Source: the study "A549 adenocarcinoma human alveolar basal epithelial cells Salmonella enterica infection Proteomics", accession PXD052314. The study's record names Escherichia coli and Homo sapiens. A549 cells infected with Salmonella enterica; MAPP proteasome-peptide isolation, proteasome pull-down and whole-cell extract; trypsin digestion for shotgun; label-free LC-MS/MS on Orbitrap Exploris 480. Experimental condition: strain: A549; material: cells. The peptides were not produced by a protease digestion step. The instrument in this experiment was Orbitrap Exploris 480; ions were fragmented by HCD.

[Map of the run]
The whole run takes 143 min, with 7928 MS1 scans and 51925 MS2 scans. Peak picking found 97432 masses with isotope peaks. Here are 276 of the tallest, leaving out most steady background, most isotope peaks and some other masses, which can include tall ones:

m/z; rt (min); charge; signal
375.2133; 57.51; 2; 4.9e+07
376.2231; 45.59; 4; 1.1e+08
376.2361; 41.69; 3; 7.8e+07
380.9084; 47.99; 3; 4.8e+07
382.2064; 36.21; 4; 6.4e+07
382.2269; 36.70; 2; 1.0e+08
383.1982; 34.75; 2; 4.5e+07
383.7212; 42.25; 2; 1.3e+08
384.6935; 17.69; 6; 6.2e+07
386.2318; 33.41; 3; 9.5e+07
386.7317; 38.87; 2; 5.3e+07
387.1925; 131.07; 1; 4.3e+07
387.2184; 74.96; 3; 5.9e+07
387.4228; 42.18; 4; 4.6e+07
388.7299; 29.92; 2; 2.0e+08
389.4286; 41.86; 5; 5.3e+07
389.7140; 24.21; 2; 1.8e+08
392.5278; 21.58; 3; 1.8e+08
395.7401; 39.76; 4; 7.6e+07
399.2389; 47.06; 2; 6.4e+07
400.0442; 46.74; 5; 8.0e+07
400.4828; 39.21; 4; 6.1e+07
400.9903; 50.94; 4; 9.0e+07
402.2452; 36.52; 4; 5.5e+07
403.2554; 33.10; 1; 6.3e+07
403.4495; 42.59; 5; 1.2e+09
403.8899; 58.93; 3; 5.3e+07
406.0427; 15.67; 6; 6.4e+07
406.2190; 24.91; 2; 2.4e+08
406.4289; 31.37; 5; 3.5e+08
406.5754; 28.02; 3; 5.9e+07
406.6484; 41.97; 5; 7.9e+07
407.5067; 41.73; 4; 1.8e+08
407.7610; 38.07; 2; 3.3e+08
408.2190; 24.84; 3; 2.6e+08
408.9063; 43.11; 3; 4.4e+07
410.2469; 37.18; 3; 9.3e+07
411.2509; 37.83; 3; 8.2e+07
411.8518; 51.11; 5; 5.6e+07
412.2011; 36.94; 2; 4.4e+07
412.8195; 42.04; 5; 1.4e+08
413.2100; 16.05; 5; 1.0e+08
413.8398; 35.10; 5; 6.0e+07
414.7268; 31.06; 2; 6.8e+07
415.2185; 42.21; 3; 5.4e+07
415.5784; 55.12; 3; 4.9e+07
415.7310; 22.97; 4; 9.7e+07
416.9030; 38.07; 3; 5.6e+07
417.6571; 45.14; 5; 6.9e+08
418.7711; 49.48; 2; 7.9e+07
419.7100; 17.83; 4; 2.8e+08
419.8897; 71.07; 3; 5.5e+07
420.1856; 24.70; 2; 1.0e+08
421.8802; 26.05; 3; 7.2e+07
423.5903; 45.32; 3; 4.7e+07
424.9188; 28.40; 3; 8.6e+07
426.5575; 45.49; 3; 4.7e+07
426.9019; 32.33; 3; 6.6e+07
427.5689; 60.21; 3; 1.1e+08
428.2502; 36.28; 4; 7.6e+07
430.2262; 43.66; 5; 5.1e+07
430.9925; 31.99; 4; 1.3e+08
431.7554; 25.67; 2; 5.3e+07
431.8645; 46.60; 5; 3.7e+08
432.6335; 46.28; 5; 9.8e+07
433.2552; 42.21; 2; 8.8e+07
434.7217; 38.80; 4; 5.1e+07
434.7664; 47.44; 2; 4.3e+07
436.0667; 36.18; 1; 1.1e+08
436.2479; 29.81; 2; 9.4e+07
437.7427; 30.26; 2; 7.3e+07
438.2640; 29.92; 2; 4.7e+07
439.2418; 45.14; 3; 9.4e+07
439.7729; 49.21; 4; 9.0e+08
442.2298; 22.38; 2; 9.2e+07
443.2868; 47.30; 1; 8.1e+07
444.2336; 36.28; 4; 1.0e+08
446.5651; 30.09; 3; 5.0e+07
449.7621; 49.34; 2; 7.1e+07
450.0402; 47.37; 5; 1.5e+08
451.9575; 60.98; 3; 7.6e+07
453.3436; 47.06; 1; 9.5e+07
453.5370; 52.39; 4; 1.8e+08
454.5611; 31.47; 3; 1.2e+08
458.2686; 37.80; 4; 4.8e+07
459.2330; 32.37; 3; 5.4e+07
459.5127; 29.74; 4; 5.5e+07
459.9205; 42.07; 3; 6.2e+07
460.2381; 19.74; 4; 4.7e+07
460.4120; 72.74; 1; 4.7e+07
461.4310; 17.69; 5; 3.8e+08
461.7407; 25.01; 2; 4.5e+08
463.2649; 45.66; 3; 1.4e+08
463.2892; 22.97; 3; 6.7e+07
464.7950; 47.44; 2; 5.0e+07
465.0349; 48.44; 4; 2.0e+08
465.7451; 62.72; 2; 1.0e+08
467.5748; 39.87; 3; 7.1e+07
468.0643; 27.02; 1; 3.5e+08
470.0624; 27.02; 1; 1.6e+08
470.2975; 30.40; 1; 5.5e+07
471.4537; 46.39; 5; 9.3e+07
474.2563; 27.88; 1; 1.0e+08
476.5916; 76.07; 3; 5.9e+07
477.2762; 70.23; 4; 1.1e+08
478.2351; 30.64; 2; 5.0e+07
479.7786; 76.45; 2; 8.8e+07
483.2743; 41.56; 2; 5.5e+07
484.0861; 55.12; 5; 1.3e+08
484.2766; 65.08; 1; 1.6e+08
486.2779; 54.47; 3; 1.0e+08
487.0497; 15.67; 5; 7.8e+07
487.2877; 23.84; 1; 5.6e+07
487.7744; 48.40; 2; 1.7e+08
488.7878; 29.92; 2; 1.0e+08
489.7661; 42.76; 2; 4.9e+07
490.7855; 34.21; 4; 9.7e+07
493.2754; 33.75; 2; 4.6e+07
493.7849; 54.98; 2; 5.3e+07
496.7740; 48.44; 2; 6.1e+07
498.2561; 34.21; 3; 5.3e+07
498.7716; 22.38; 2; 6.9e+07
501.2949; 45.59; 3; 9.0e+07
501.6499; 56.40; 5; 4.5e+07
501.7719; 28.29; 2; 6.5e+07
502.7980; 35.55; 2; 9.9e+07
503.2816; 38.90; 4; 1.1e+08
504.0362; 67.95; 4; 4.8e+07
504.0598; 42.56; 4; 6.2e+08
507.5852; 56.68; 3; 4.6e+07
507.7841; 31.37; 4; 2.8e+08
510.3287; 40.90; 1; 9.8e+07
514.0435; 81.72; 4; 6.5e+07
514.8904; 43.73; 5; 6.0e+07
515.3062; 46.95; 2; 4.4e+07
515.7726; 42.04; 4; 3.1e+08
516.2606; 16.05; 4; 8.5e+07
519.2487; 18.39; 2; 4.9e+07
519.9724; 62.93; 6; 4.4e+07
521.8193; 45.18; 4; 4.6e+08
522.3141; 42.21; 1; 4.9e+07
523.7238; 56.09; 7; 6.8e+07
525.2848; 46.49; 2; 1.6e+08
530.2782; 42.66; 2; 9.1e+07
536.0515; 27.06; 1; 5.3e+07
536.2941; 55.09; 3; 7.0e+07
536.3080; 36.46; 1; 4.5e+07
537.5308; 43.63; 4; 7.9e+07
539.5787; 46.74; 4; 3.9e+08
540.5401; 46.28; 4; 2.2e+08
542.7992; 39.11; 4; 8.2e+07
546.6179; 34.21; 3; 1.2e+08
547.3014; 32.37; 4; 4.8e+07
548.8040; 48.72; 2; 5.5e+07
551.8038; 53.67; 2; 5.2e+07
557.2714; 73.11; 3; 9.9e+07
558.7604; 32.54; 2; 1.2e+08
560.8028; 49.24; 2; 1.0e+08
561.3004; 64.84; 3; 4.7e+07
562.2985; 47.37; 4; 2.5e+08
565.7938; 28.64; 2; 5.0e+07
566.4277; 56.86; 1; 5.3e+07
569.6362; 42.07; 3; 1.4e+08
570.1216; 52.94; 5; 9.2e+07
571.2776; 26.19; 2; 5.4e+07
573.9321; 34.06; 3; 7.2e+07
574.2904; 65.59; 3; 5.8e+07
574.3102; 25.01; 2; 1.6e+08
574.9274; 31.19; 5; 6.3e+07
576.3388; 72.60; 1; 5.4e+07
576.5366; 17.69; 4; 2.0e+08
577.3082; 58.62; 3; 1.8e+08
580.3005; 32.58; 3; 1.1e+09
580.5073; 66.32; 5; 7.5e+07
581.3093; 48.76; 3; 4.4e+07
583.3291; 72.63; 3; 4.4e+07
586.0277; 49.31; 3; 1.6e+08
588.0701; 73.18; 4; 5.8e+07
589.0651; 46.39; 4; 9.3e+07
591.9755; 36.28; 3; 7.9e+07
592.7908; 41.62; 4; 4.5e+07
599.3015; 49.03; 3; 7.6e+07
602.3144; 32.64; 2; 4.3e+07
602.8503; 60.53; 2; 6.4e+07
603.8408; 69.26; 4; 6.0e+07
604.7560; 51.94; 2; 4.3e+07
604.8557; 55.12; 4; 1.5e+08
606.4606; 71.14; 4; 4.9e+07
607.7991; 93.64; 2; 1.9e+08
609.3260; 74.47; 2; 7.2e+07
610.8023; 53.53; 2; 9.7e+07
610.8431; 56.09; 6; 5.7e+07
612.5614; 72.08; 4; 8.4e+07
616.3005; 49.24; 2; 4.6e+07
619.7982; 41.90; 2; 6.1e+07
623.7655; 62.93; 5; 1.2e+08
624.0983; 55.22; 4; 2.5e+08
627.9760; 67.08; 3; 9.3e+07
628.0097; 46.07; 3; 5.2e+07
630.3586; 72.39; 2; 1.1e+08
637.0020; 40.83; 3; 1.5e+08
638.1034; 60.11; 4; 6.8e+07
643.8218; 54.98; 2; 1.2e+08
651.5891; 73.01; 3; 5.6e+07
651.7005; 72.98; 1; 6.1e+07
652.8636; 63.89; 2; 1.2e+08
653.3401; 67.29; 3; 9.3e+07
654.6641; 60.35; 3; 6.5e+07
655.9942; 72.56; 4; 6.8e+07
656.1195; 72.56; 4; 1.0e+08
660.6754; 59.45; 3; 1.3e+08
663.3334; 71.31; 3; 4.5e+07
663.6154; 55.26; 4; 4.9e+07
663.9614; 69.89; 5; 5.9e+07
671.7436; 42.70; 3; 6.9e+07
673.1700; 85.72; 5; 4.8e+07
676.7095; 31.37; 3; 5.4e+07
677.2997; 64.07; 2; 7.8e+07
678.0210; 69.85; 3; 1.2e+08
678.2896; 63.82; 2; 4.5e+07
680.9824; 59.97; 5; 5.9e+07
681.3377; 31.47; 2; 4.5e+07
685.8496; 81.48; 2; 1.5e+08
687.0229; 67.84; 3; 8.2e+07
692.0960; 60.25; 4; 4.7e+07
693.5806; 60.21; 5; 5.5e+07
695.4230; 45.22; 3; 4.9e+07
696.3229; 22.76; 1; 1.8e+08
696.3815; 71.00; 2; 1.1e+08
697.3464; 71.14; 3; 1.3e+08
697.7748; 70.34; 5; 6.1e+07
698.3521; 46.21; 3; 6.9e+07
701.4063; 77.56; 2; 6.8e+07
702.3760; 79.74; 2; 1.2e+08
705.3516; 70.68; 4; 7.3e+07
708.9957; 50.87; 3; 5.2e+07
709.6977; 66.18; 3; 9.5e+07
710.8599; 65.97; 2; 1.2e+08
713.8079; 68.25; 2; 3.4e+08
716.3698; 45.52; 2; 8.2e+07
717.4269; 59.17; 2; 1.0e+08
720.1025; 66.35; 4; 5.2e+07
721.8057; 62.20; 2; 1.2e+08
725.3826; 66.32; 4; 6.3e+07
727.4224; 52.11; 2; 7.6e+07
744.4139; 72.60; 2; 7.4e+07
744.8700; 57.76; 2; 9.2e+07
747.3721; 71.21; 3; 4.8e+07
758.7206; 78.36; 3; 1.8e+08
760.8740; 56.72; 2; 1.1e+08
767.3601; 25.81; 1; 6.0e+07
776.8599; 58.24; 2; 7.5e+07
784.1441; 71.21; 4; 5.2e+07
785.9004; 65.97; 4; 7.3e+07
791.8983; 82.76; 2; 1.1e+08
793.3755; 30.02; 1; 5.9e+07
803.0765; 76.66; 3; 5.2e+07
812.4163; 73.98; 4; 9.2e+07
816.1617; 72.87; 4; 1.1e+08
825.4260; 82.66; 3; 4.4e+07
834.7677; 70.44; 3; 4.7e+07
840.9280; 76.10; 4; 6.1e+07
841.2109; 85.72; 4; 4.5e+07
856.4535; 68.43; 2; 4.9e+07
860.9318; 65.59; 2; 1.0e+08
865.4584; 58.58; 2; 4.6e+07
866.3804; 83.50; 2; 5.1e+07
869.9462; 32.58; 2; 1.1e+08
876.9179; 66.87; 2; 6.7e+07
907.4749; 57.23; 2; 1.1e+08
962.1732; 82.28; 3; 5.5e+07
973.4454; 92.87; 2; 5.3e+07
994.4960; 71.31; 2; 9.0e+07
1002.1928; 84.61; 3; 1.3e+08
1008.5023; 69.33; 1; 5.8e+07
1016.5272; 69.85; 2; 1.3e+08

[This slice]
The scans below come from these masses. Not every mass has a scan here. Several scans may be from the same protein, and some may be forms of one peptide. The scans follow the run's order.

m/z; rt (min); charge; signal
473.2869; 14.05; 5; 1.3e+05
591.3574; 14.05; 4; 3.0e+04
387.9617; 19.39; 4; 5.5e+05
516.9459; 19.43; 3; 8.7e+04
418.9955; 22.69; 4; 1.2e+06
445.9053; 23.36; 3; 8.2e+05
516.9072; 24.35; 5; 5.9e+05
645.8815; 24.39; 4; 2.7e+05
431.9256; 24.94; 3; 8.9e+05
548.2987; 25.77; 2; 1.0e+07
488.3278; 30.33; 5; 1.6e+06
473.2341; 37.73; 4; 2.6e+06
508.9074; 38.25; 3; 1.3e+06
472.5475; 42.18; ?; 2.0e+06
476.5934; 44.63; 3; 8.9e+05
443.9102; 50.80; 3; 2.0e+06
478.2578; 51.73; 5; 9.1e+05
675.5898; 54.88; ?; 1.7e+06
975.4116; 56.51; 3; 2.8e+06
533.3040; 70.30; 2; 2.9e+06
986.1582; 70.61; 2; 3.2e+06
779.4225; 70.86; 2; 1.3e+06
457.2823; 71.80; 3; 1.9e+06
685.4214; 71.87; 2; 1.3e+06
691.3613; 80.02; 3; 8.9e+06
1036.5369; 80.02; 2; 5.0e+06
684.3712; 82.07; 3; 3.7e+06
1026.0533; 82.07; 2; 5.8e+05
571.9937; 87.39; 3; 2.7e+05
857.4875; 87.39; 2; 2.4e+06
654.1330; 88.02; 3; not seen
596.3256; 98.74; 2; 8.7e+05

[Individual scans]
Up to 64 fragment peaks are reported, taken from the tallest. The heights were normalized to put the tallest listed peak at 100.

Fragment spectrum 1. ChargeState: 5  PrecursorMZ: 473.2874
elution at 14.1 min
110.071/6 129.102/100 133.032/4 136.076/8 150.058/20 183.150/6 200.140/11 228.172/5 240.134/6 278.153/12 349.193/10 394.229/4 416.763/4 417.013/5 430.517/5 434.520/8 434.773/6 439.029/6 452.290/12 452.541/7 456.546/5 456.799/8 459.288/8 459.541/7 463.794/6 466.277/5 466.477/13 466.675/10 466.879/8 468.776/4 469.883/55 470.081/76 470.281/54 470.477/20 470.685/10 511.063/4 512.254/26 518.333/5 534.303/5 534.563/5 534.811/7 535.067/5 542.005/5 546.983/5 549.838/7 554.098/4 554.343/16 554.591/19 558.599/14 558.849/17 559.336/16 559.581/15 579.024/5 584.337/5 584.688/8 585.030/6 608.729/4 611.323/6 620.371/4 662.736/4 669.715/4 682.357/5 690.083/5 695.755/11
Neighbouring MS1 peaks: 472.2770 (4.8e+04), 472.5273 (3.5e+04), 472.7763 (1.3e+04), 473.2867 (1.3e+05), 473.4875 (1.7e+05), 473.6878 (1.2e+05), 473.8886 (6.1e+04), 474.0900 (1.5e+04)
Best hit: KVKQKIKAQKDKEKAVYAKM
Probability: 99%
From: Peptidyl-prolyl cis-trans isomerase D (PPID, Q08752)
Labelled peaks: {"470.08": "parent-NH3 5+ isotope", "469.88": "parent-NH3 5+", "470.28": "parent-NH3 5+ 2nd isotope", "512.25": "y(4)", "470.48": "parent-NH3 5+ 3rd isotope", "150.06": "y(1)", "278.15": "y(2)", "695.76": "b(18) 3+", "349.19": "y(3)", "136.08": "imm(Y)", "611.32": "y(5)", "228.17": "b(2)", "682.36": "y(6)", "584.34": "y(15) 3+", "534.30": "y(9) 2+", "518.33": "b(9)-NH3 2+", "669.72": "y(17) 3+"}

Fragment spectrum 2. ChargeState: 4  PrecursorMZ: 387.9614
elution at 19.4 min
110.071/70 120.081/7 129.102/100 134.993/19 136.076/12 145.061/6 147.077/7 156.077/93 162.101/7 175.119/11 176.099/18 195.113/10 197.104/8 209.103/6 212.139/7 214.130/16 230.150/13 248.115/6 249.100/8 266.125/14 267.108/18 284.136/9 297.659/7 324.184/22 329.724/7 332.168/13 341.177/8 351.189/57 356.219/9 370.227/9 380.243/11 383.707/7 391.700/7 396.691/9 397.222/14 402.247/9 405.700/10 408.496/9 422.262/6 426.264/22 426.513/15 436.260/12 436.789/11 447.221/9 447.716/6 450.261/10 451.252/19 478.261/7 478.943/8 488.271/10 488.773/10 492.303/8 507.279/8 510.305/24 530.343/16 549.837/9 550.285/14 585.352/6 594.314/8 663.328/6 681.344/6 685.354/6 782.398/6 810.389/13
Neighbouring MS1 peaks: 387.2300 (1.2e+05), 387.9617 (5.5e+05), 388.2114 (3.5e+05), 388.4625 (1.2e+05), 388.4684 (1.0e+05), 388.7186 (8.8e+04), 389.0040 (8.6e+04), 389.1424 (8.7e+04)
Best hit: GRHVGSSETKLLQH
Probability: 99%
From: Pyrroline-5-carboxylate reductase 3 (PYCR3, Q53H96)
Labelled peaks: {"156.08": "y(1)", "110.07": "imm(H)", "351.19": "b(3)", "510.31": "y(4)", "267.11": "y(2)-NH3", "176.10": "b(3) 2+", "214.13": "b(2)", "397.22": "y(3)", "266.13": "y(2)-H2O", "550.29": "y(10) 2+", "332.17": "b(7)-H2O 2+", "230.15": "internal TK", "810.39": "b(8)", "405.70": "b(8) 2+", "450.26": "b(4)", "396.69": "b(8)-H2O 2+", "370.23": "y(6) 2+", "284.14": "y(2)", "447.22": "b(9)-H2O 2+", "594.31": "b(6)", "341.18": "b(7) 2+", "197.10": "b(2)-NH3", "507.28": "b(5)", "478.26": "y(8) 2+", "297.66": "b(6) 2+", "383.71": "parent-NH3 4+", "212.14": "internal TK-H2O", "145.06": "internal GS", "422.26": "a(4)", "681.34": "b(7)", "663.33": "b(7)-H2O"}

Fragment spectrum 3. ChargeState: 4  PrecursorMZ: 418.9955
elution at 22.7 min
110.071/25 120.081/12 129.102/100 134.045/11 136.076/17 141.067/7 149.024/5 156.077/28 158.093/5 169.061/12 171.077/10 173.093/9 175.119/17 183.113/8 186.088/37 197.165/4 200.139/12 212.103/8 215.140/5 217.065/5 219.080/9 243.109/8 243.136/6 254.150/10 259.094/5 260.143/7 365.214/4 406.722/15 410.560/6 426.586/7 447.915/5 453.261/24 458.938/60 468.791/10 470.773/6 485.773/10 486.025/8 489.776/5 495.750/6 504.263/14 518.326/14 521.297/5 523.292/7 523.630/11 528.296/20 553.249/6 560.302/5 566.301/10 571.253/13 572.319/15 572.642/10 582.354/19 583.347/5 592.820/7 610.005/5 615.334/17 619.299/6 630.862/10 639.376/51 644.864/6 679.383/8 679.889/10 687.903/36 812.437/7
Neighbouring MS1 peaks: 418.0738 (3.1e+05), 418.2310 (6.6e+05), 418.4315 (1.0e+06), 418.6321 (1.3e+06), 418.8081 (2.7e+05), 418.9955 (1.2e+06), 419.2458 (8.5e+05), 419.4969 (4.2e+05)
Best hit: ANLPNQVYRKSVKR
Probability: 99%
From: Septin-7 (SEPTIN7, Q16181)
Labelled peaks: {"458.94": "y(11) 3+", "639.38": "y(10) 2+", "186.09": "b(2)", "687.90": "y(11) 2+", "582.35": "y(9) 2+", "175.12": "y(1)", "136.08": "imm(Y)", "518.33": "y(8) 2+", "169.06": "b(2)-NH3", "679.89": "y(11)-NH3 2+ isotope", "468.79": "y(7) 2+", "630.86": "y(10)-NH3 2+", "679.38": "y(11)-NH3 2+", "426.59": "y(10) 3+", "158.09": "a(2)"}

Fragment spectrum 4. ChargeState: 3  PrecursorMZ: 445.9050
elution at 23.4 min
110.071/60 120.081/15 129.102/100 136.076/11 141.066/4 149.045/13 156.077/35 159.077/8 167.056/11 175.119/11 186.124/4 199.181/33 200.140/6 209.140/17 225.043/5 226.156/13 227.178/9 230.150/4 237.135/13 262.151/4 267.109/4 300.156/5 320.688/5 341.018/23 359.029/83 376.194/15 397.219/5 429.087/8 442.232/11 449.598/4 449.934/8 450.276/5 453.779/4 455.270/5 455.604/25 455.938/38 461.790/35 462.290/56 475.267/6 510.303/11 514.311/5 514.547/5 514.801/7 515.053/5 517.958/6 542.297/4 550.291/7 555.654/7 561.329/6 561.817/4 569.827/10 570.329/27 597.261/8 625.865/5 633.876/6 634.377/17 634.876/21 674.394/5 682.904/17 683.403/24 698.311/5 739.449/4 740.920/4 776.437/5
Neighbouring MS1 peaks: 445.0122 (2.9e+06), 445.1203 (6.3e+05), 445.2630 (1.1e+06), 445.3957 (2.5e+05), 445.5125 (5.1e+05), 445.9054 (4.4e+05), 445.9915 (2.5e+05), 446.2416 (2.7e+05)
Relative to scan 2, this peptide measures about 213.12 Da lighter. The peaks in common include scan 2's y(1), y(3), y(4) and y(10) 2+. Shifted by that mass: scan 2's b(4) to 237.14 (b(2) here), b(8) to 597.26 (b(6) here).
Best hit: HVGSSETKLLQH
Probability: 99%
From: Pyrroline-5-carboxylate reductase 3 (PYCR3, Q53H96)
Labelled peaks: {"110.07": "imm(H)", "156.08": "y(1)", "209.14": "a(2)", "237.14": "b(2)", "510.30": "y(4)", "597.26": "b(6)", "550.29": "y(10) 2+", "698.31": "b(7)", "397.22": "y(3)", "739.45": "y(6)", "267.11": "y(2)-NH3"}

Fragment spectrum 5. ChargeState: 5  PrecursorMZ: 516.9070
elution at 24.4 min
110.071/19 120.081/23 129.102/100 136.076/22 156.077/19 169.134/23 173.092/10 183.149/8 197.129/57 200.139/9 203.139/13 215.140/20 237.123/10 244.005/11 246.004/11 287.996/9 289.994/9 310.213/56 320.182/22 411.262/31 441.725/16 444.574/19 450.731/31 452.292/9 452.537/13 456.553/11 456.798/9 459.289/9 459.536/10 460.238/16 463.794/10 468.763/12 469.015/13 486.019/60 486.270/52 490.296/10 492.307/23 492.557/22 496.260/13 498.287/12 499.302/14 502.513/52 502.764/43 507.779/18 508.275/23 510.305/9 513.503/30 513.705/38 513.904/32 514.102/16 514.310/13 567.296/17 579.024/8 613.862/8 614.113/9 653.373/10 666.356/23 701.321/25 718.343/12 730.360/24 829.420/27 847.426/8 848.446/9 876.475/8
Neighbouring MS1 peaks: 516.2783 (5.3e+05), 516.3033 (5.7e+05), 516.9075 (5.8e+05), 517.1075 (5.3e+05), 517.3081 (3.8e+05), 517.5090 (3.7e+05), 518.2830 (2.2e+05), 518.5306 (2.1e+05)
Against scan 1, the neutral mass is about 218.10 Da heavier. Shifted by that mass: scan 1's y(2) to 496.26 (y(4) here), y(3) to 567.30 (y(5) here), y(4) to 730.36 (y(6) here), y(5) to 829.42 (y(7) here).
Best hit: KVKQKIKAQKDKEKAVYAKMFA
Probability: 90%
From: Peptidyl-prolyl cis-trans isomerase D (PPID, Q08752)
Labelled peaks: {"513.71": "parent-NH3 5+ isotope", "513.90": "parent-NH3 5+ 2nd isotope", "450.73": "y(8) 2+", "513.50": "parent-NH3 5+", "829.42": "y(7)", "730.36": "y(6)", "120.08": "imm(F)", "136.08": "imm(Y)", "567.30": "y(5)", "514.10": "parent-NH3 5+ 3rd isotope", "496.26": "y(4)", "237.12": "y(2)"}

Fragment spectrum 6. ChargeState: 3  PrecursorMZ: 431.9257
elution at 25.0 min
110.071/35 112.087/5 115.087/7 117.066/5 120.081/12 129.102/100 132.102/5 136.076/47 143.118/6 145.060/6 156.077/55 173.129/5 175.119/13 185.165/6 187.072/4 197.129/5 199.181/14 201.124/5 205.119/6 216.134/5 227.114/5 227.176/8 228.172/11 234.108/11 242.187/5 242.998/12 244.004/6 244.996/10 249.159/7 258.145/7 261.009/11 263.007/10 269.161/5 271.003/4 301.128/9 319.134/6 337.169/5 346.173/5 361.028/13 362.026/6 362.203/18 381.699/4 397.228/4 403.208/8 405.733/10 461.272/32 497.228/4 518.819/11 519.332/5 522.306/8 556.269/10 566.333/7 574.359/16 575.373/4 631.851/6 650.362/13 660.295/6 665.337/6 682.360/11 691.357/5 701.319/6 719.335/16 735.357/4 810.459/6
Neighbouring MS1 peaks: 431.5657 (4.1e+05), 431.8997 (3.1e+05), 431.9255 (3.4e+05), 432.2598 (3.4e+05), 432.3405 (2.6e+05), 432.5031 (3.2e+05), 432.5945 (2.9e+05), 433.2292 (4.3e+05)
Best hit: SGLILKNNVKAH
Probability: 99%
From: Transportin-1 (TNPO1, Q92973) (or a close relative)
Labelled peaks: {"156.08": "y(1)", "110.07": "imm(H)", "682.36": "y(6)", "518.82": "y(9) 2+", "405.73": "y(7) 2+", "258.15": "b(3)", "810.46": "y(7)", "665.34": "y(6)-NH3", "145.06": "b(2)", "227.11": "y(2)", "117.07": "a(2)"}

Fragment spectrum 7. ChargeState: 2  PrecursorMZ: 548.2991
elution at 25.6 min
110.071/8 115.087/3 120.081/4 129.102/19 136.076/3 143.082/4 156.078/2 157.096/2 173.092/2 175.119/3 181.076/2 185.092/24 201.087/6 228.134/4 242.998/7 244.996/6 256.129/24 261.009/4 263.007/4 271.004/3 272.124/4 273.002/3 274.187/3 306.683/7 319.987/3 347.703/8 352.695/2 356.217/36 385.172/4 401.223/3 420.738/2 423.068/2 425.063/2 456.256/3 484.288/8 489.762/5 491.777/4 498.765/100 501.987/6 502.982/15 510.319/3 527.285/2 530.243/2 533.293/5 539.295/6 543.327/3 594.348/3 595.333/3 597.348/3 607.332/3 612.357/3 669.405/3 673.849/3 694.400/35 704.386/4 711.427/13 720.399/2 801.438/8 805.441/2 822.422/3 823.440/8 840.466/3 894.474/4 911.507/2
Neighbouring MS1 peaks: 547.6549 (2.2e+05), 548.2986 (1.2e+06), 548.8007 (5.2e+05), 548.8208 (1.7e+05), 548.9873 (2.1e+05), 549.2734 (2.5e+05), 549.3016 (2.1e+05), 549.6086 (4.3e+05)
Best hit: [Acetyl]-AAAEPSPRRV
Probability: 99%
From: Pyrroline-5-carboxylate reductase 3 (PYCR3, Q53H96)
Labelled peaks: {"356.22": "y(6) 2+", "694.40": "y(6)-NH3", "256.13": "b(3)", "185.09": "b(2)", "711.43": "y(6)", "347.70": "y(6)-NH3 2+", "823.44": "y(7)-NH3", "201.09": "internal AE", "539.30": "parent-H2O 2+", "489.76": "b(9) 2+", "272.12": "internal AAE", "894.47": "y(8)-NH3", "491.78": "y(9) 2+", "143.08": "internal AA", "228.13": "a(3)", "385.17": "b(4)", "510.32": "y(4)-NH3", "840.47": "y(7)", "594.35": "internal PSPRR", "274.19": "y(2)", "597.35": "y(5)-NH3", "115.09": "internal AA-CO", "456.26": "y(8) 2+", "157.10": "a(2)", "173.09": "internal AE-CO", "911.51": "y(8)", "420.74": "y(7) 2+"}

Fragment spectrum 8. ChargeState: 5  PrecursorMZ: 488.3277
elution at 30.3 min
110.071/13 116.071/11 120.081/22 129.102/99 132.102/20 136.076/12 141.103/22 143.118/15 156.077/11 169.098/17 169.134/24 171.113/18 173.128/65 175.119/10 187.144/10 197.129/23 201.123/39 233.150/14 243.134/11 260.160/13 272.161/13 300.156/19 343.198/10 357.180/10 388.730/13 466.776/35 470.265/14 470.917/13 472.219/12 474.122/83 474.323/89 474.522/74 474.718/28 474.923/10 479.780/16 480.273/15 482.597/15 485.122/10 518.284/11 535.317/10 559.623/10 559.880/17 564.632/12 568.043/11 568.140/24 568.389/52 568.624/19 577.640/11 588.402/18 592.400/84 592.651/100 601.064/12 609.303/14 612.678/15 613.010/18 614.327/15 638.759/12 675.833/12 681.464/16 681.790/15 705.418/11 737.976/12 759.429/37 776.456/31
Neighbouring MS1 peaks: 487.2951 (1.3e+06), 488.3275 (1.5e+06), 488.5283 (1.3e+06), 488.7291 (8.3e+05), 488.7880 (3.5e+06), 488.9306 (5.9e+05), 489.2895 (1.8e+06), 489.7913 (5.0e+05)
Best hit: APVKKLVVKGGKKKKQVLKFTL
Probability: 90%
From: Large ribosomal subunit protein eL22 (RPL22, P35268)
Labelled peaks: {"474.32": "y(21) 5+ isotope", "474.12": "y(21) 5+", "474.52": "y(21) 5+ 2nd isotope", "474.72": "y(21) 5+ 3rd isotope", "120.08": "imm(F)", "141.10": "a(2)", "132.10": "y(1)", "169.10": "b(2)", "681.46": "y(18) 3+", "233.15": "y(2)", "737.98": "y(13) 2+", "638.76": "y(17) 3+", "601.06": "y(16) 3+", "568.04": "y(15) 3+"}

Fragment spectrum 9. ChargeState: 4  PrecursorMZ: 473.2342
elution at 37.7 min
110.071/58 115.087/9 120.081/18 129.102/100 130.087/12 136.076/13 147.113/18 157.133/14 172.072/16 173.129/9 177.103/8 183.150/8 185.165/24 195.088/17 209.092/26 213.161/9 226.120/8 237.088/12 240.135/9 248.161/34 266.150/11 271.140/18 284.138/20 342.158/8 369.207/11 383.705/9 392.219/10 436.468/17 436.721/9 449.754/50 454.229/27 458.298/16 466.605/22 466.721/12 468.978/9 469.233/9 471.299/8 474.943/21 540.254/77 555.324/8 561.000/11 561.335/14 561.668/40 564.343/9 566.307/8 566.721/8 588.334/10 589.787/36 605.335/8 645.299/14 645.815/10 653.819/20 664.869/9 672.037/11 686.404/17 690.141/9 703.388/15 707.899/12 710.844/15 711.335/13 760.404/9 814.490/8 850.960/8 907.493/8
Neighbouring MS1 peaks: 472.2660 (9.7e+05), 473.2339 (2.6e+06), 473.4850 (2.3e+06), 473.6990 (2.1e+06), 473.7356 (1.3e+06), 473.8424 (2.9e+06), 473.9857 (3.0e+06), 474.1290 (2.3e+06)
Best hit: HGFKNQVGDENWRRF
Probability: 99%
From: Transportin-1 (TNPO1, Q92973)
Labelled peaks: {"540.25": "y(8) 2+", "110.07": "imm(H)", "589.79": "y(9) 2+", "454.23": "y(6) 2+", "653.82": "y(10) 2+", "284.14": "b(5)-NH3 2+", "120.08": "imm(F)", "195.09": "b(2)", "710.84": "y(11) 2+", "645.30": "y(10)-NH3 2+", "468.98": "parent-NH3 4+", "469.23": "parent-NH3 4+ isotope", "342.16": "b(3)"}

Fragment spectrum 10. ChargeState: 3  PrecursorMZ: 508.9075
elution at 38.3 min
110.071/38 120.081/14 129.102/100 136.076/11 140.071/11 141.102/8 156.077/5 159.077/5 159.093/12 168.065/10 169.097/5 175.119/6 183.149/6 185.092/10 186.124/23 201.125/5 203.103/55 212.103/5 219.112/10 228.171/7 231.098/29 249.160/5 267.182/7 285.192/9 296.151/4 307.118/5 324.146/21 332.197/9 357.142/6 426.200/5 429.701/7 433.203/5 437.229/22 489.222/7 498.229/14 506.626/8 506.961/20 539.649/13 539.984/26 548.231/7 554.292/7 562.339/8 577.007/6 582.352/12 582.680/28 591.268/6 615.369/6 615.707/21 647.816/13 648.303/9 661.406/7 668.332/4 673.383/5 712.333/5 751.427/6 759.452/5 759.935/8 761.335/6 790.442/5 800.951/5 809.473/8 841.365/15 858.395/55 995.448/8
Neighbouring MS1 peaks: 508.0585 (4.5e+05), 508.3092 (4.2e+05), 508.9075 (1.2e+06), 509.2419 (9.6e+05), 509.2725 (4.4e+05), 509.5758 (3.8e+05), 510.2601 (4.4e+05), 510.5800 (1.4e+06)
Best hit: TEIWHPNVDKNGD
Probability: 99%
From: Ubiquitin-conjugating enzyme E2 G1 (UBE2G1, P62253)
Labelled peaks: {"858.40": "y(8)", "203.10": "a(2)", "110.07": "imm(H)", "231.10": "b(2)", "437.23": "internal IWH", "841.37": "y(8)-NH3", "498.23": "y(9) 2+", "647.82": "y(11) 2+", "159.09": "imm(W)", "995.45": "y(9)", "548.23": "y(5)", "554.29": "internal PNVDK", "489.22": "y(9)-H2O 2+", "429.70": "y(8) 2+", "591.27": "y(10) 2+", "761.34": "y(7)", "433.20": "y(4)", "426.20": "internal PNVD", "712.33": "y(12) 2+", "668.33": "internal PNVDKN"}

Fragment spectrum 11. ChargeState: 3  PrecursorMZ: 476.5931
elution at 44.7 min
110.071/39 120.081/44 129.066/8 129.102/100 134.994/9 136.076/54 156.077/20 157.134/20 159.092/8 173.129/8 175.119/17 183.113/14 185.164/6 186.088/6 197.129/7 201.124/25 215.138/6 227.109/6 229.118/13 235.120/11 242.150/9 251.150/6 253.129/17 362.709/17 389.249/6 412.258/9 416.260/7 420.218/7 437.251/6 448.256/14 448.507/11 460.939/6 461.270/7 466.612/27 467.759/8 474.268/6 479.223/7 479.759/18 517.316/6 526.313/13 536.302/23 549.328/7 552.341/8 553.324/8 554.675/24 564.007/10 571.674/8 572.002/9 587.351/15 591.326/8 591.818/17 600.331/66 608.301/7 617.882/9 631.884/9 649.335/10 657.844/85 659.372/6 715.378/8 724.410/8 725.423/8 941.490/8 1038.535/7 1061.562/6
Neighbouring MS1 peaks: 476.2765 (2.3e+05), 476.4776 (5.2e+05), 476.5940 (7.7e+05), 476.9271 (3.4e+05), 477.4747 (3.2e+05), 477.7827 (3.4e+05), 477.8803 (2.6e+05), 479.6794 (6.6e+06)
Best hit: unidentified

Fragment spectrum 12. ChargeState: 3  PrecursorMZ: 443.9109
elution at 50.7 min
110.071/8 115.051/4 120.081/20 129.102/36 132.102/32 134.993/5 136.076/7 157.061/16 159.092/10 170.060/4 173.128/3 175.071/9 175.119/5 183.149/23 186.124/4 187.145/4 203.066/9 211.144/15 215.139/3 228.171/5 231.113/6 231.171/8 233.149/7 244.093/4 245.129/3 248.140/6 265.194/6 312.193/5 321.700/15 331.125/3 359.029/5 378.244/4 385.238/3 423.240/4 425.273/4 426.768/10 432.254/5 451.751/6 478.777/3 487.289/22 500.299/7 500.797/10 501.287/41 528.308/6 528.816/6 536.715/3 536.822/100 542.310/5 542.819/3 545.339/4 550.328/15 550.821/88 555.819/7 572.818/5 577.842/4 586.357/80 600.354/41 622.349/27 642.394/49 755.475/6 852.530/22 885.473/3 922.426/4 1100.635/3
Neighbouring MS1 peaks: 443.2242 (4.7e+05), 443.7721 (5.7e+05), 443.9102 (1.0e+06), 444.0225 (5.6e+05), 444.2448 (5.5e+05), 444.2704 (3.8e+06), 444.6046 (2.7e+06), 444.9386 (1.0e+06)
Best hit: SDQFPLPLKER
Probability: 99%
From: Transportin-1 (TNPO1, Q92973)
Labelled peaks: {"642.39": "y(5)", "852.53": "y(7)", "120.08": "imm(F)", "321.70": "y(5) 2+", "426.77": "y(7) 2+", "203.07": "b(2)", "175.07": "a(2)", "500.30": "y(8) 2+", "555.82": "y(9)-NH3 2+", "755.48": "y(6)", "528.31": "y(4)-NH3", "432.25": "y(3)", "175.12": "y(1)", "545.34": "y(4)", "378.24": "y(6) 2+", "331.13": "b(3)"}

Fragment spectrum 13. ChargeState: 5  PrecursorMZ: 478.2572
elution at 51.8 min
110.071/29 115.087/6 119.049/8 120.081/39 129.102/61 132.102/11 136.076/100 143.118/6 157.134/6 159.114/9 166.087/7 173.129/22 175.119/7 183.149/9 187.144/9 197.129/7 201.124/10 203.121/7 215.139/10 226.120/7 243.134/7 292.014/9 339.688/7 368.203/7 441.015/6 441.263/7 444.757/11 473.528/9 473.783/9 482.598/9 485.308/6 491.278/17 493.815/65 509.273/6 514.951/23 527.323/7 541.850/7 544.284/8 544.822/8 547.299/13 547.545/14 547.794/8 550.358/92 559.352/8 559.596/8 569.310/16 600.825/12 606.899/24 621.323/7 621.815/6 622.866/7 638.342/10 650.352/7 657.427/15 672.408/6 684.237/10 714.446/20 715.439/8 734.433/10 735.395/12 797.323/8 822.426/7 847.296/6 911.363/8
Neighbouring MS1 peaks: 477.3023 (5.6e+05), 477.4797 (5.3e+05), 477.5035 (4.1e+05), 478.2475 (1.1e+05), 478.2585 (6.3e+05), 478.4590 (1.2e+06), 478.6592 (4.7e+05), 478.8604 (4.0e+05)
Best hit: YDDAHNMLNTLISQKKLRAR
Probability: 90%
From: Methionine synthase (MTR, Q99707)
Labelled peaks: {"136.08": "imm(Y)", "550.36": "y(9) 2+", "493.82": "y(8) 2+", "110.07": "imm(H)", "606.90": "y(10) 2+", "714.45": "y(12) 2+", "657.43": "y(11) 2+", "175.12": "y(1)"}

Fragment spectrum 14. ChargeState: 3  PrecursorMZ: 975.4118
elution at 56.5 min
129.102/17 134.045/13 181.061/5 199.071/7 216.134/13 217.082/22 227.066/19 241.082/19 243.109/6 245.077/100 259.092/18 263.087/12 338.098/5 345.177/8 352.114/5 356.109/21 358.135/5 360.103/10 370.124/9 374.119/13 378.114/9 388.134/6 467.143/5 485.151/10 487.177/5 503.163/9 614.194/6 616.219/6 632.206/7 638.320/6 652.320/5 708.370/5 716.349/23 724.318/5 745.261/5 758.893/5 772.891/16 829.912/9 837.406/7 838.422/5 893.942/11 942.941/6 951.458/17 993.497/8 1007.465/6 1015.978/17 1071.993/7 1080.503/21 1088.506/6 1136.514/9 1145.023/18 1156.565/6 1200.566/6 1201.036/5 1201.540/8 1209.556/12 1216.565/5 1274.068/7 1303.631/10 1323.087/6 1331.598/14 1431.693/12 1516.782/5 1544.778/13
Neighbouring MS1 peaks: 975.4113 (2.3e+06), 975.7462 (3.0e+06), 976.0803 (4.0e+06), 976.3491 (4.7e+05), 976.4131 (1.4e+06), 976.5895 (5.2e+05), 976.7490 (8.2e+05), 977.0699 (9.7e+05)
Best hit: SKESYELRYFQINQDEEEEEDED
Probability: 99%
From: Large ribosomal subunit protein eL22 (RPL22, P35268)
Labelled peaks: {"245.08": "y(2)-H2O", "716.35": "b(11) 2+", "217.08": "internal ES", "356.11": "internal DEE-H2O", "1080.50": "b(17) 2+", "241.08": "internal EE-H2O", "259.09": "internal EE", "1145.02": "b(18) 2+", "951.46": "b(15) 2+", "1015.98": "b(16) 2+", "772.89": "b(12) 2+", "1544.78": "b(12)", "134.05": "y(1)", "216.13": "b(2)", "374.12": "internal DEE", "263.09": "y(2)", "1431.69": "b(11)", "893.94": "b(14) 2+", "1303.63": "b(10)", "360.10": "y(3)-H2O", "829.91": "b(13) 2+", "503.16": "internal DEEE", "370.12": "internal EEE-H2O", "378.11": "y(3)", "1136.51": "b(18)-NH3 2+", "993.50": "b(8)", "1201.54": "b(19)-NH3 2+ isotope", "345.18": "b(3)", "1071.99": "b(17)-NH3 2+", "1274.07": "b(20) 2+", "837.41": "b(7)", "199.07": "internal ES-H2O", "388.13": "internal EEE", "1007.47": "b(16)-NH3 2+", "1156.57": "b(9)", "942.94": "b(15)-NH3 2+", "243.11": "internal NQ", "652.32": "b(10) 2+", "487.18": "internal NQDE", "358.14": "internal NQD", "1201.04": "b(19)-NH3 2+", "1516.78": "a(12)", "724.32": "b(6)"}

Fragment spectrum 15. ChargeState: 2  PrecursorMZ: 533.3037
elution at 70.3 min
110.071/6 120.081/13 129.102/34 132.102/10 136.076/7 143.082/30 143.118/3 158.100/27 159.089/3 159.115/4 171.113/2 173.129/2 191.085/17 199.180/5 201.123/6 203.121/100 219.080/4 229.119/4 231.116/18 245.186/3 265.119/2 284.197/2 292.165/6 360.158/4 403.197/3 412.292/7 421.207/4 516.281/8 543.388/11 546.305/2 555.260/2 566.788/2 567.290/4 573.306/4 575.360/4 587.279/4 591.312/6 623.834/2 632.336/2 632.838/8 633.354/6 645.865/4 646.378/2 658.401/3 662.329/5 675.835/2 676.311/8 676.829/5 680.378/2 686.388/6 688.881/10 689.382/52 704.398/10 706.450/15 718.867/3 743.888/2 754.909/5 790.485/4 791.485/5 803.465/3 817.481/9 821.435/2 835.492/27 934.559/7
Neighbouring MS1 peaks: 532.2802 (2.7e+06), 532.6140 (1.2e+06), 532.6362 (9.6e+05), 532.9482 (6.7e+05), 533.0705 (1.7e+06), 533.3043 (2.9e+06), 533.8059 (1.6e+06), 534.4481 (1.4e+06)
Best hit: MVEYKLGLL
Probability: 99%
From: Proteasome maturation protein (POMP, Q9Y244)
Labelled peaks: {"203.12": "a(2)", "835.49": "y(7)", "231.12": "b(2)", "706.45": "y(6)", "543.39": "y(5)", "132.10": "y(1)", "817.48": "y(7)-H2O", "934.56": "y(8)", "136.08": "imm(Y)", "412.29": "internal KLGL", "421.21": "internal EYK", "360.16": "b(3)", "403.20": "internal EYK-H2O", "245.19": "y(2)", "284.20": "y(3)-H2O"}

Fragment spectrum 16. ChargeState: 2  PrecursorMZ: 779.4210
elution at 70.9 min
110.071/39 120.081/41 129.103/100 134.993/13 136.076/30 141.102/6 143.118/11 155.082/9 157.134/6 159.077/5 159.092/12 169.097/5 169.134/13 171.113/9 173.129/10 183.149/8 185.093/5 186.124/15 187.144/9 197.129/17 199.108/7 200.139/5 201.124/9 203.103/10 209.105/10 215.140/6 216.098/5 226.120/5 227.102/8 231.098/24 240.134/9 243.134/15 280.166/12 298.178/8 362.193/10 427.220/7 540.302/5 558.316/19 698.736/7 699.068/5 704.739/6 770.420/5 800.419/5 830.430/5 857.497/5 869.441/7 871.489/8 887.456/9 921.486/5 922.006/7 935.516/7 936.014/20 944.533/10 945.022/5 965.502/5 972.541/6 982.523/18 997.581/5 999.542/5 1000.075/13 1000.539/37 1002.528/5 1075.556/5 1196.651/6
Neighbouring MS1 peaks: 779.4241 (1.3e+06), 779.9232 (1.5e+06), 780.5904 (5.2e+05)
Best hit: GLGSELKDSIPVTEL
Probability: 90%
From: Proteasome maturation protein (POMP, Q9Y244)
Labelled peaks: {"1000.54": "b(10)", "558.32": "y(5)", "982.52": "b(10)-H2O", "243.13": "y(2)-H2O", "280.17": "internal SIP-H2O", "143.12": "a(2)", "362.19": "y(3)", "887.46": "b(9)", "171.11": "b(2)", "298.18": "internal SIP", "869.44": "b(9)-H2O", "427.22": "internal PVTE", "1196.65": "b(12)", "972.54": "a(10)", "770.42": "parent-H2O 2+", "540.30": "y(5)-H2O", "800.42": "b(8)", "200.14": "a(3)"}

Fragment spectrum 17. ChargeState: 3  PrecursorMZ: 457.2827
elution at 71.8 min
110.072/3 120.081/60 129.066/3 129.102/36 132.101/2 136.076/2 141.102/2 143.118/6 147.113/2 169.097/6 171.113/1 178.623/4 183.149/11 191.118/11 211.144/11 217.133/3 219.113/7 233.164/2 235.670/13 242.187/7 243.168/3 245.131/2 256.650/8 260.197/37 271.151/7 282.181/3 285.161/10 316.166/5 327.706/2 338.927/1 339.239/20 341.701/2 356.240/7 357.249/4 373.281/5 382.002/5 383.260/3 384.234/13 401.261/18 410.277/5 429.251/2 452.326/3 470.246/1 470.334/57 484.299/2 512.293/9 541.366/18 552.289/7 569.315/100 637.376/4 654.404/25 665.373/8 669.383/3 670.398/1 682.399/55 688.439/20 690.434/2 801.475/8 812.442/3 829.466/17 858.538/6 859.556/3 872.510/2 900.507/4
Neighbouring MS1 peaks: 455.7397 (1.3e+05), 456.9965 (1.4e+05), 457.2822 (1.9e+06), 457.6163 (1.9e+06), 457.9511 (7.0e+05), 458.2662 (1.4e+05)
Best hit: RNIQGLFAPLKL
Probability: 99%
From: Proteasome maturation protein (POMP, Q9Y244)
Labelled peaks: {"569.32": "b(5)", "120.08": "imm(F)", "470.33": "y(4)", "682.40": "b(6)", "260.20": "y(2)", "654.40": "a(6)", "339.24": "internal PLK", "688.44": "y(6)", "401.26": "y(7) 2+", "541.37": "y(5)", "829.47": "b(7)", "384.23": "b(3)", "235.67": "y(4) 2+", "183.15": "internal PL-CO", "191.12": "internal FA-CO", "211.14": "internal PL", "285.16": "b(5) 2+", "512.29": "b(4)", "801.48": "a(7)", "665.37": "b(6)-NH3", "256.65": "b(4) 2+", "271.15": "b(2)", "356.24": "a(3)", "242.19": "y(2)-H2O", "552.29": "b(5)-NH3", "219.11": "internal FA", "858.54": "y(8)", "143.12": "internal GL-CO", "169.10": "internal AP", "373.28": "y(3)", "316.17": "internal FAP", "410.28": "internal APLK", "900.51": "b(8)", "243.17": "y(2)-NH3", "282.18": "internal APL", "812.44": "b(7)-NH3", "132.10": "y(1)", "484.30": "a(4)", "872.51": "a(8)", "141.10": "internal AP-CO", "429.25": "internal LFAP", "341.70": "b(6) 2+", "171.11": "internal GL"}

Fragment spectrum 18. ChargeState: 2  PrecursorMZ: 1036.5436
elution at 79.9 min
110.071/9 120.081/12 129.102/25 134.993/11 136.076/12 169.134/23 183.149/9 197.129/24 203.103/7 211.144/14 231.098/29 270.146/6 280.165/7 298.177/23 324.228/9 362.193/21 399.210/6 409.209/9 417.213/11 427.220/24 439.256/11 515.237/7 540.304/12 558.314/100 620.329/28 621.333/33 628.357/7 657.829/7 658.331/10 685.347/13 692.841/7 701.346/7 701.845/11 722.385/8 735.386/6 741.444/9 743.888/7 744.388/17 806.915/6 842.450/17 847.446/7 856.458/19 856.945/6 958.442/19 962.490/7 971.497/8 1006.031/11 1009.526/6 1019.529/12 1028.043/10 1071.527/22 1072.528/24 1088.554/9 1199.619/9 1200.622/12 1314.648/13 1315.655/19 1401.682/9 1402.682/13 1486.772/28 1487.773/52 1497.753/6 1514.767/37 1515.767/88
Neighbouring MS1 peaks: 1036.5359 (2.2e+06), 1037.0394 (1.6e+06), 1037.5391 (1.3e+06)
Against scan 16, this peptide measures about 514.25 Da heavier. Shared peaks include that scan's y(3) and y(5). Shifted by that mass: scan 16's b(2) to 685.35 (b(6) here), b(8) to 1314.65 (b(12) here), b(9) to 1401.68 (b(13) here), b(10) to 1514.77 (b(14) here).
Best hit: [Acetyl]-MNARGLGSELKDSIPVTEL
Probability: 90%
From: Proteasome maturation protein (POMP, Q9Y244)
Labelled peaks: {"558.31": "y(5)", "1514.77": "b(14)", "1486.77": "a(14)", "1072.53": "b(10) isotope", "427.22": "internal PVTE", "298.18": "internal SIP", "1071.53": "b(10)", "362.19": "y(3)", "958.44": "b(9)", "1315.66": "b(12) isotope", "1402.68": "b(13) isotope", "1314.65": "b(12)", "685.35": "b(6)", "540.30": "y(5)-H2O", "1200.62": "b(11) isotope", "658.33": "b(12) 2+ isotope", "1401.68": "b(13)", "1199.62": "b(11)", "515.24": "b(4)", "657.83": "b(12) 2+", "701.35": "b(13) 2+", "280.17": "internal SIP-H2O", "399.21": "internal NARG"}

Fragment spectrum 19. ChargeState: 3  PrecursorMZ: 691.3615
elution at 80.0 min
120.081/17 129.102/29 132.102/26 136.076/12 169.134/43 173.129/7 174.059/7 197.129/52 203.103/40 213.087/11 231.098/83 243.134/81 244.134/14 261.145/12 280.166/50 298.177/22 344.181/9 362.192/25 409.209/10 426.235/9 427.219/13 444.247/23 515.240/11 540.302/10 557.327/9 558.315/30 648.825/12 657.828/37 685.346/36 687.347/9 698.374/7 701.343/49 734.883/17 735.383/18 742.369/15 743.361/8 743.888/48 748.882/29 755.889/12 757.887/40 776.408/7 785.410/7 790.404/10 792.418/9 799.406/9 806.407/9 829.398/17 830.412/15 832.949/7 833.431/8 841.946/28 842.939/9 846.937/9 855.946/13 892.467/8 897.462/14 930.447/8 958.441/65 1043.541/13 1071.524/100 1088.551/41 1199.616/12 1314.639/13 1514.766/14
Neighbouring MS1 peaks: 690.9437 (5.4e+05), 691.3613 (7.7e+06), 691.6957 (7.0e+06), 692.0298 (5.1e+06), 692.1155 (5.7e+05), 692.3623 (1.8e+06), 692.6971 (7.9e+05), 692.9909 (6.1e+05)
The same neutral mass as scan 18, at another charge and at about the same time. Shared peaks include scan 18's b(10), b(11), b(12), b(12) 2+, b(13) 2+, b(14), y(3) and y(5).
Best hit: [Acetyl]-MNARGLGSELKDSIPVTEL
Probability: 99%
From: Proteasome maturation protein (POMP, Q9Y244)
Labelled peaks: {"1071.52": "b(10)", "231.10": "internal TE", "243.13": "y(2)-H2O", "958.44": "b(9)", "197.13": "internal PV", "280.17": "internal SIP-H2O", "701.34": "b(13) 2+", "169.13": "internal PV-CO", "757.89": "b(14) 2+", "203.10": "internal TE-CO", "657.83": "b(12) 2+", "685.35": "b(6)", "558.32": "y(5)", "748.88": "b(14)-H2O 2+", "132.10": "y(1)", "362.19": "y(3)", "444.25": "internal LKDS", "298.18": "internal SIP", "829.40": "b(8)", "742.37": "b(7)", "1514.77": "b(14)", "897.46": "b(17)-H2O 2+", "1314.64": "b(12)", "427.22": "internal PVTE", "855.95": "b(16) 2+", "261.15": "y(2)", "648.83": "b(12)-H2O 2+", "1199.62": "b(11)", "213.09": "internal TE-H2O", "515.24": "b(4)", "540.30": "y(5)-H2O", "846.94": "b(16)-H2O 2+", "806.41": "b(15) 2+", "344.18": "y(3)-H2O", "930.45": "a(9)", "174.06": "b(1)"}

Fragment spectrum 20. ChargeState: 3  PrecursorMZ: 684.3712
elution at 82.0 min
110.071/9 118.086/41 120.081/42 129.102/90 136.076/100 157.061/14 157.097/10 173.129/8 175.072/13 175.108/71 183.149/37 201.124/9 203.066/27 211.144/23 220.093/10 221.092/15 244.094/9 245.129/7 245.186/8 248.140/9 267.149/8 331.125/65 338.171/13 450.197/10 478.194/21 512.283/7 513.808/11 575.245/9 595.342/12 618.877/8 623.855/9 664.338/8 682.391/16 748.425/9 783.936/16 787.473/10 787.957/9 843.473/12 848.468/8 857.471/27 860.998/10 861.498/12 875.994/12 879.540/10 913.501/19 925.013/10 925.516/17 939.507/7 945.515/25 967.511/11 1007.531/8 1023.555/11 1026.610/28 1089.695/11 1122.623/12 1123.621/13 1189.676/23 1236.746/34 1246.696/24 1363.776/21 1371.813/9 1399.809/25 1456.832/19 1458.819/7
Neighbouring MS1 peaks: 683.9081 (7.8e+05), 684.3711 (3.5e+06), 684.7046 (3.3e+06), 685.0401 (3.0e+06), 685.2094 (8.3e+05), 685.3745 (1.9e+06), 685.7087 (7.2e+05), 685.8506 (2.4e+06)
Against scan 12, this peptide measures about 721.38 Da heavier. Shared peaks include scan 12's b(2) and b(3). Moved by the same mass, divided by the ion's charge: that scan's y(5) to 1363.78 (y(12) here), y(5) 2+ to 682.39 (y(12) 2+ here), y(8) 2+ to 861.00 (y(15) 2+ here).
Best hit: SDQFPLPLKERLAAFYGV
Probability: 99%
From: Transportin-1 (TNPO1, Q92973)
Labelled peaks: {"136.08": "imm(Y)", "175.11": "y(2)", "331.13": "b(3)", "120.08": "imm(F)", "118.09": "y(1)", "183.15": "internal PL-CO", "203.07": "b(2)", "857.47": "b(15) 2+", "211.14": "internal PL", "478.19": "b(4)", "1363.78": "y(12)", "682.39": "y(12) 2+", "783.94": "b(14) 2+", "221.09": "internal YG", "175.07": "a(2)", "338.17": "y(3)", "861.50": "y(15) 2+ isotope", "967.51": "b(17) 2+", "157.10": "y(2)-H2O", "861.00": "y(15) 2+", "450.20": "a(4)", "244.09": "internal DQ", "748.43": "b(13) 2+", "575.25": "b(5)", "848.47": "b(15)-H2O 2+", "1007.53": "y(9)-H2O", "245.13": "internal FP"}

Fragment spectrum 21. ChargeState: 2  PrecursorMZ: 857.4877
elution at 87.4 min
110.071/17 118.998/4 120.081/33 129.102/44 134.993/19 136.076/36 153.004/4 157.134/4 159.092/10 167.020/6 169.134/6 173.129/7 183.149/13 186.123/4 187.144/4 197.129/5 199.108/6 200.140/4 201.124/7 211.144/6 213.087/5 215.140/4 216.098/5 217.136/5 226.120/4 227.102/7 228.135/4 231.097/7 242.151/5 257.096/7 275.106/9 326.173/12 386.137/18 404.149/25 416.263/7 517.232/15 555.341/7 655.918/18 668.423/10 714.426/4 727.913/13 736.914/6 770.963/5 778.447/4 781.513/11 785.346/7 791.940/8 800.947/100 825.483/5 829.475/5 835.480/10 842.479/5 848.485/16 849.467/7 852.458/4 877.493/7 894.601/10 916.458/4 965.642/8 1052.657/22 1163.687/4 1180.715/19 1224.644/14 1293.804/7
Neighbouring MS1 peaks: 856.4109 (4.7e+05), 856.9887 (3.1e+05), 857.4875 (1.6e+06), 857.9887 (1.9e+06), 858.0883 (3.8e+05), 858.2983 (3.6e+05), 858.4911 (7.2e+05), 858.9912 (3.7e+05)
Best hit: [Acetyl]-MTELQSALLLRRQL
Probability: 99%
From: Ubiquitin-conjugating enzyme E2 G1 (UBE2G1, P62253)
Labelled peaks: {"404.15": "b(3)", "1052.66": "y(9)-NH3", "1180.72": "y(10)-NH3", "655.92": "y(11) 2+", "386.14": "b(3)-H2O", "848.49": "parent-H2O 2+", "517.23": "b(4)", "727.91": "b(12) 2+", "668.42": "y(5)-NH3", "275.11": "b(2)", "791.94": "b(13) 2+", "1293.80": "y(11)-NH3", "555.34": "y(4)-NH3", "785.35": "b(7)-H2O", "257.10": "b(2)-H2O", "416.26": "y(3)", "770.96": "y(13) 2+", "242.15": "y(2)-H2O"}

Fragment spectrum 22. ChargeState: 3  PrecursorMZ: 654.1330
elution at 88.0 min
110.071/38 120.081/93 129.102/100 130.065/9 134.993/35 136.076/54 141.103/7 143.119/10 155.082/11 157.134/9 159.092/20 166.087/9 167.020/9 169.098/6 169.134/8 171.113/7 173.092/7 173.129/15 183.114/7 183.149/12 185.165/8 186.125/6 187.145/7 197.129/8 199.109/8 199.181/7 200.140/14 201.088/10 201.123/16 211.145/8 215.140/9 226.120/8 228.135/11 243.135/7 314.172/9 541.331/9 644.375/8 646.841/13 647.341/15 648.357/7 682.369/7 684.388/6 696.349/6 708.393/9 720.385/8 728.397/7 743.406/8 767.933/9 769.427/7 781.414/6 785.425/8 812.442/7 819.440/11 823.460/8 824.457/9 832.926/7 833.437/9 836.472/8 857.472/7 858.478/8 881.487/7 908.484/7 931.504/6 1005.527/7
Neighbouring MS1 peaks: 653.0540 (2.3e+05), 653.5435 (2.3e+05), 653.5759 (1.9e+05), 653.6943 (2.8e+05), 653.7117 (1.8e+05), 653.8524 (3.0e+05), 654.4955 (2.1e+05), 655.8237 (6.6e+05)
Best hit: unknown

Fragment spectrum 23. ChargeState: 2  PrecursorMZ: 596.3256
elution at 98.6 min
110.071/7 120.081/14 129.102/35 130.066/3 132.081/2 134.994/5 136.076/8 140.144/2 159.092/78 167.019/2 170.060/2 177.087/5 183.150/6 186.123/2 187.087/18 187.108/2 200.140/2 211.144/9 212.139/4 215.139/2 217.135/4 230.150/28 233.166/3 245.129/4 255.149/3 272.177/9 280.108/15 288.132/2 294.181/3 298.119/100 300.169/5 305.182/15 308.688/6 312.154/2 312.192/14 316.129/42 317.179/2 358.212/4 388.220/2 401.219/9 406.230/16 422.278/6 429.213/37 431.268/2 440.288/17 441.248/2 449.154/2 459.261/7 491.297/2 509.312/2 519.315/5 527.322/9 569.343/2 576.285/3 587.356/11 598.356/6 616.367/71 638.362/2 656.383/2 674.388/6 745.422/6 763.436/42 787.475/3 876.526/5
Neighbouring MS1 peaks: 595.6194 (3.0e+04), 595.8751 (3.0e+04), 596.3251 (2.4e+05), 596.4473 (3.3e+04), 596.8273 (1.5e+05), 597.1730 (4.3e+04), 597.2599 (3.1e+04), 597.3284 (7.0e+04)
Best hit: [Acetyl]-SWLFPLTKSA
Probability: 99%
From: Vacuolar protein sorting-associated protein 37A (VPS37A, Q8NEZ2)
Labelled peaks: {"298.12": "b(2)-H2O", "159.09": "imm(W)", "616.37": "y(6)", "316.13": "b(2)", "763.44": "y(7)", "429.21": "b(3)", "230.15": "internal TK", "440.29": "internal PLTK", "406.23": "y(4)", "305.18": "y(3)", "120.08": "imm(F)", "312.19": "internal PLT", "527.32": "internal PLTKS", "401.22": "a(3)", "272.18": "internal WL-CO", "211.14": "internal PL", "459.26": "internal FPLT", "745.42": "y(7)-H2O", "183.15": "internal PL-CO", "308.69": "y(6) 2+", "598.36": "y(6)-H2O", "876.53": "y(8)", "519.32": "y(5)", "177.09": "y(2)", "300.17": "internal WL", "358.21": "internal LFP", "245.13": "internal FP", "212.14": "internal TK-H2O", "217.14": "internal FP-CO", "294.18": "internal PLT-H2O", "576.29": "b(4)", "388.22": "y(4)-H2O", "215.14": "internal LT", "288.13": "a(2)"}

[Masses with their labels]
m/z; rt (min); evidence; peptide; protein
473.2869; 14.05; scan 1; KVKQKIKAQKDKEKAVYAKM; PPID
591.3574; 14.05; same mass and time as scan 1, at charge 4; KVKQKIKAQKDKEKAVYAKM; PPID
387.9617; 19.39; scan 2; GRHVGSSETKLLQH; PYCR3
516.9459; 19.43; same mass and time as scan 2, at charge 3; GRHVGSSETKLLQH; PYCR3
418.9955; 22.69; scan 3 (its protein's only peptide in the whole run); ANLPNQVYRKSVKR; SEPTIN7 (rests on one peptide)
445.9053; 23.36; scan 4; HVGSSETKLLQH; PYCR3
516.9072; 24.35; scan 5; KVKQKIKAQKDKEKAVYAKMFA; PPID
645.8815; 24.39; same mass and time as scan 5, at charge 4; KVKQKIKAQKDKEKAVYAKMFA; PPID
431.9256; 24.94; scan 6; SGLILKNNVKAH; TNPO1 (or a close relative)
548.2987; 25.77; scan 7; [Acetyl]-AAAEPSPRRV; PYCR3
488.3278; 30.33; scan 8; APVKKLVVKGGKKKKQVLKFTL; RPL22
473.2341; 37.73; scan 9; HGFKNQVGDENWRRF; TNPO1
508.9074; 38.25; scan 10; TEIWHPNVDKNGD; UBE2G1
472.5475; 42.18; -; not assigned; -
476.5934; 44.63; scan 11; not assigned; -
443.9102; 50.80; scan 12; SDQFPLPLKER; TNPO1
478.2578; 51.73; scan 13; YDDAHNMLNTLISQKKLRAR; MTR
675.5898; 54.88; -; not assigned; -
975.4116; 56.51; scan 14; SKESYELRYFQINQDEEEEEDED; RPL22
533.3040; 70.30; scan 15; MVEYKLGLL; POMP
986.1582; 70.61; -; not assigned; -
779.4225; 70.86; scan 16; GLGSELKDSIPVTEL; POMP
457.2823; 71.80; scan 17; RNIQGLFAPLKL; POMP
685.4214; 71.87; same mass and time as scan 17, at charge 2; RNIQGLFAPLKL; POMP
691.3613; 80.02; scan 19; [Acetyl]-MNARGLGSELKDSIPVTEL; POMP
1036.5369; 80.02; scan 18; [Acetyl]-MNARGLGSELKDSIPVTEL; POMP
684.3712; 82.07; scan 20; SDQFPLPLKERLAAFYGV; TNPO1
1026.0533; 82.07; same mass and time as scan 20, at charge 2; SDQFPLPLKERLAAFYGV; TNPO1
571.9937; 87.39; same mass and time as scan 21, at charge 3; [Acetyl]-MTELQSALLLRRQL; UBE2G1
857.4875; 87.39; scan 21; [Acetyl]-MTELQSALLLRRQL; UBE2G1
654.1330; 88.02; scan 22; not assigned; -
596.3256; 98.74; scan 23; [Acetyl]-SWLFPLTKSA; VPS37A

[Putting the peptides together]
- Scans 1 and 5: 2 peptides of Peptidyl-prolyl cis-trans isomerase D (PPID, Q08752). These scans cover residues 349-370 of its 370 residues.
- Scans 2, 4 and 7: 3 peptides of Pyrroline-5-carboxylate reductase 3 (PYCR3, Q53H96). These scans cover residues 2-11 and 141-154 of its 274 residues.
- Scans 6, 9, 12 and 20: 4 peptides of Transportin-1 (TNPO1, Q92973). These scans cover residues 76-87 and 866-898 of its 898 residues. 1 of the peptides could also come from a close relative.
- Scans 8 and 14: 2 peptides of Large ribosomal subunit protein eL22 (RPL22, P35268). These scans cover residues 2-23 and 106-128 of its 128 residues.
- Scans 10 and 21: 2 peptides of Ubiquitin-conjugating enzyme E2 G1 (UBE2G1, P62253). These scans cover residues 1-14 and 76-88 of its 170 residues.
- Scans 15, 16, 17, 18 and 19: 4 peptides of Proteasome maturation protein (POMP, Q9Y244). These scans cover residues 1-19, 68-79 and 133-141 of its 141 residues.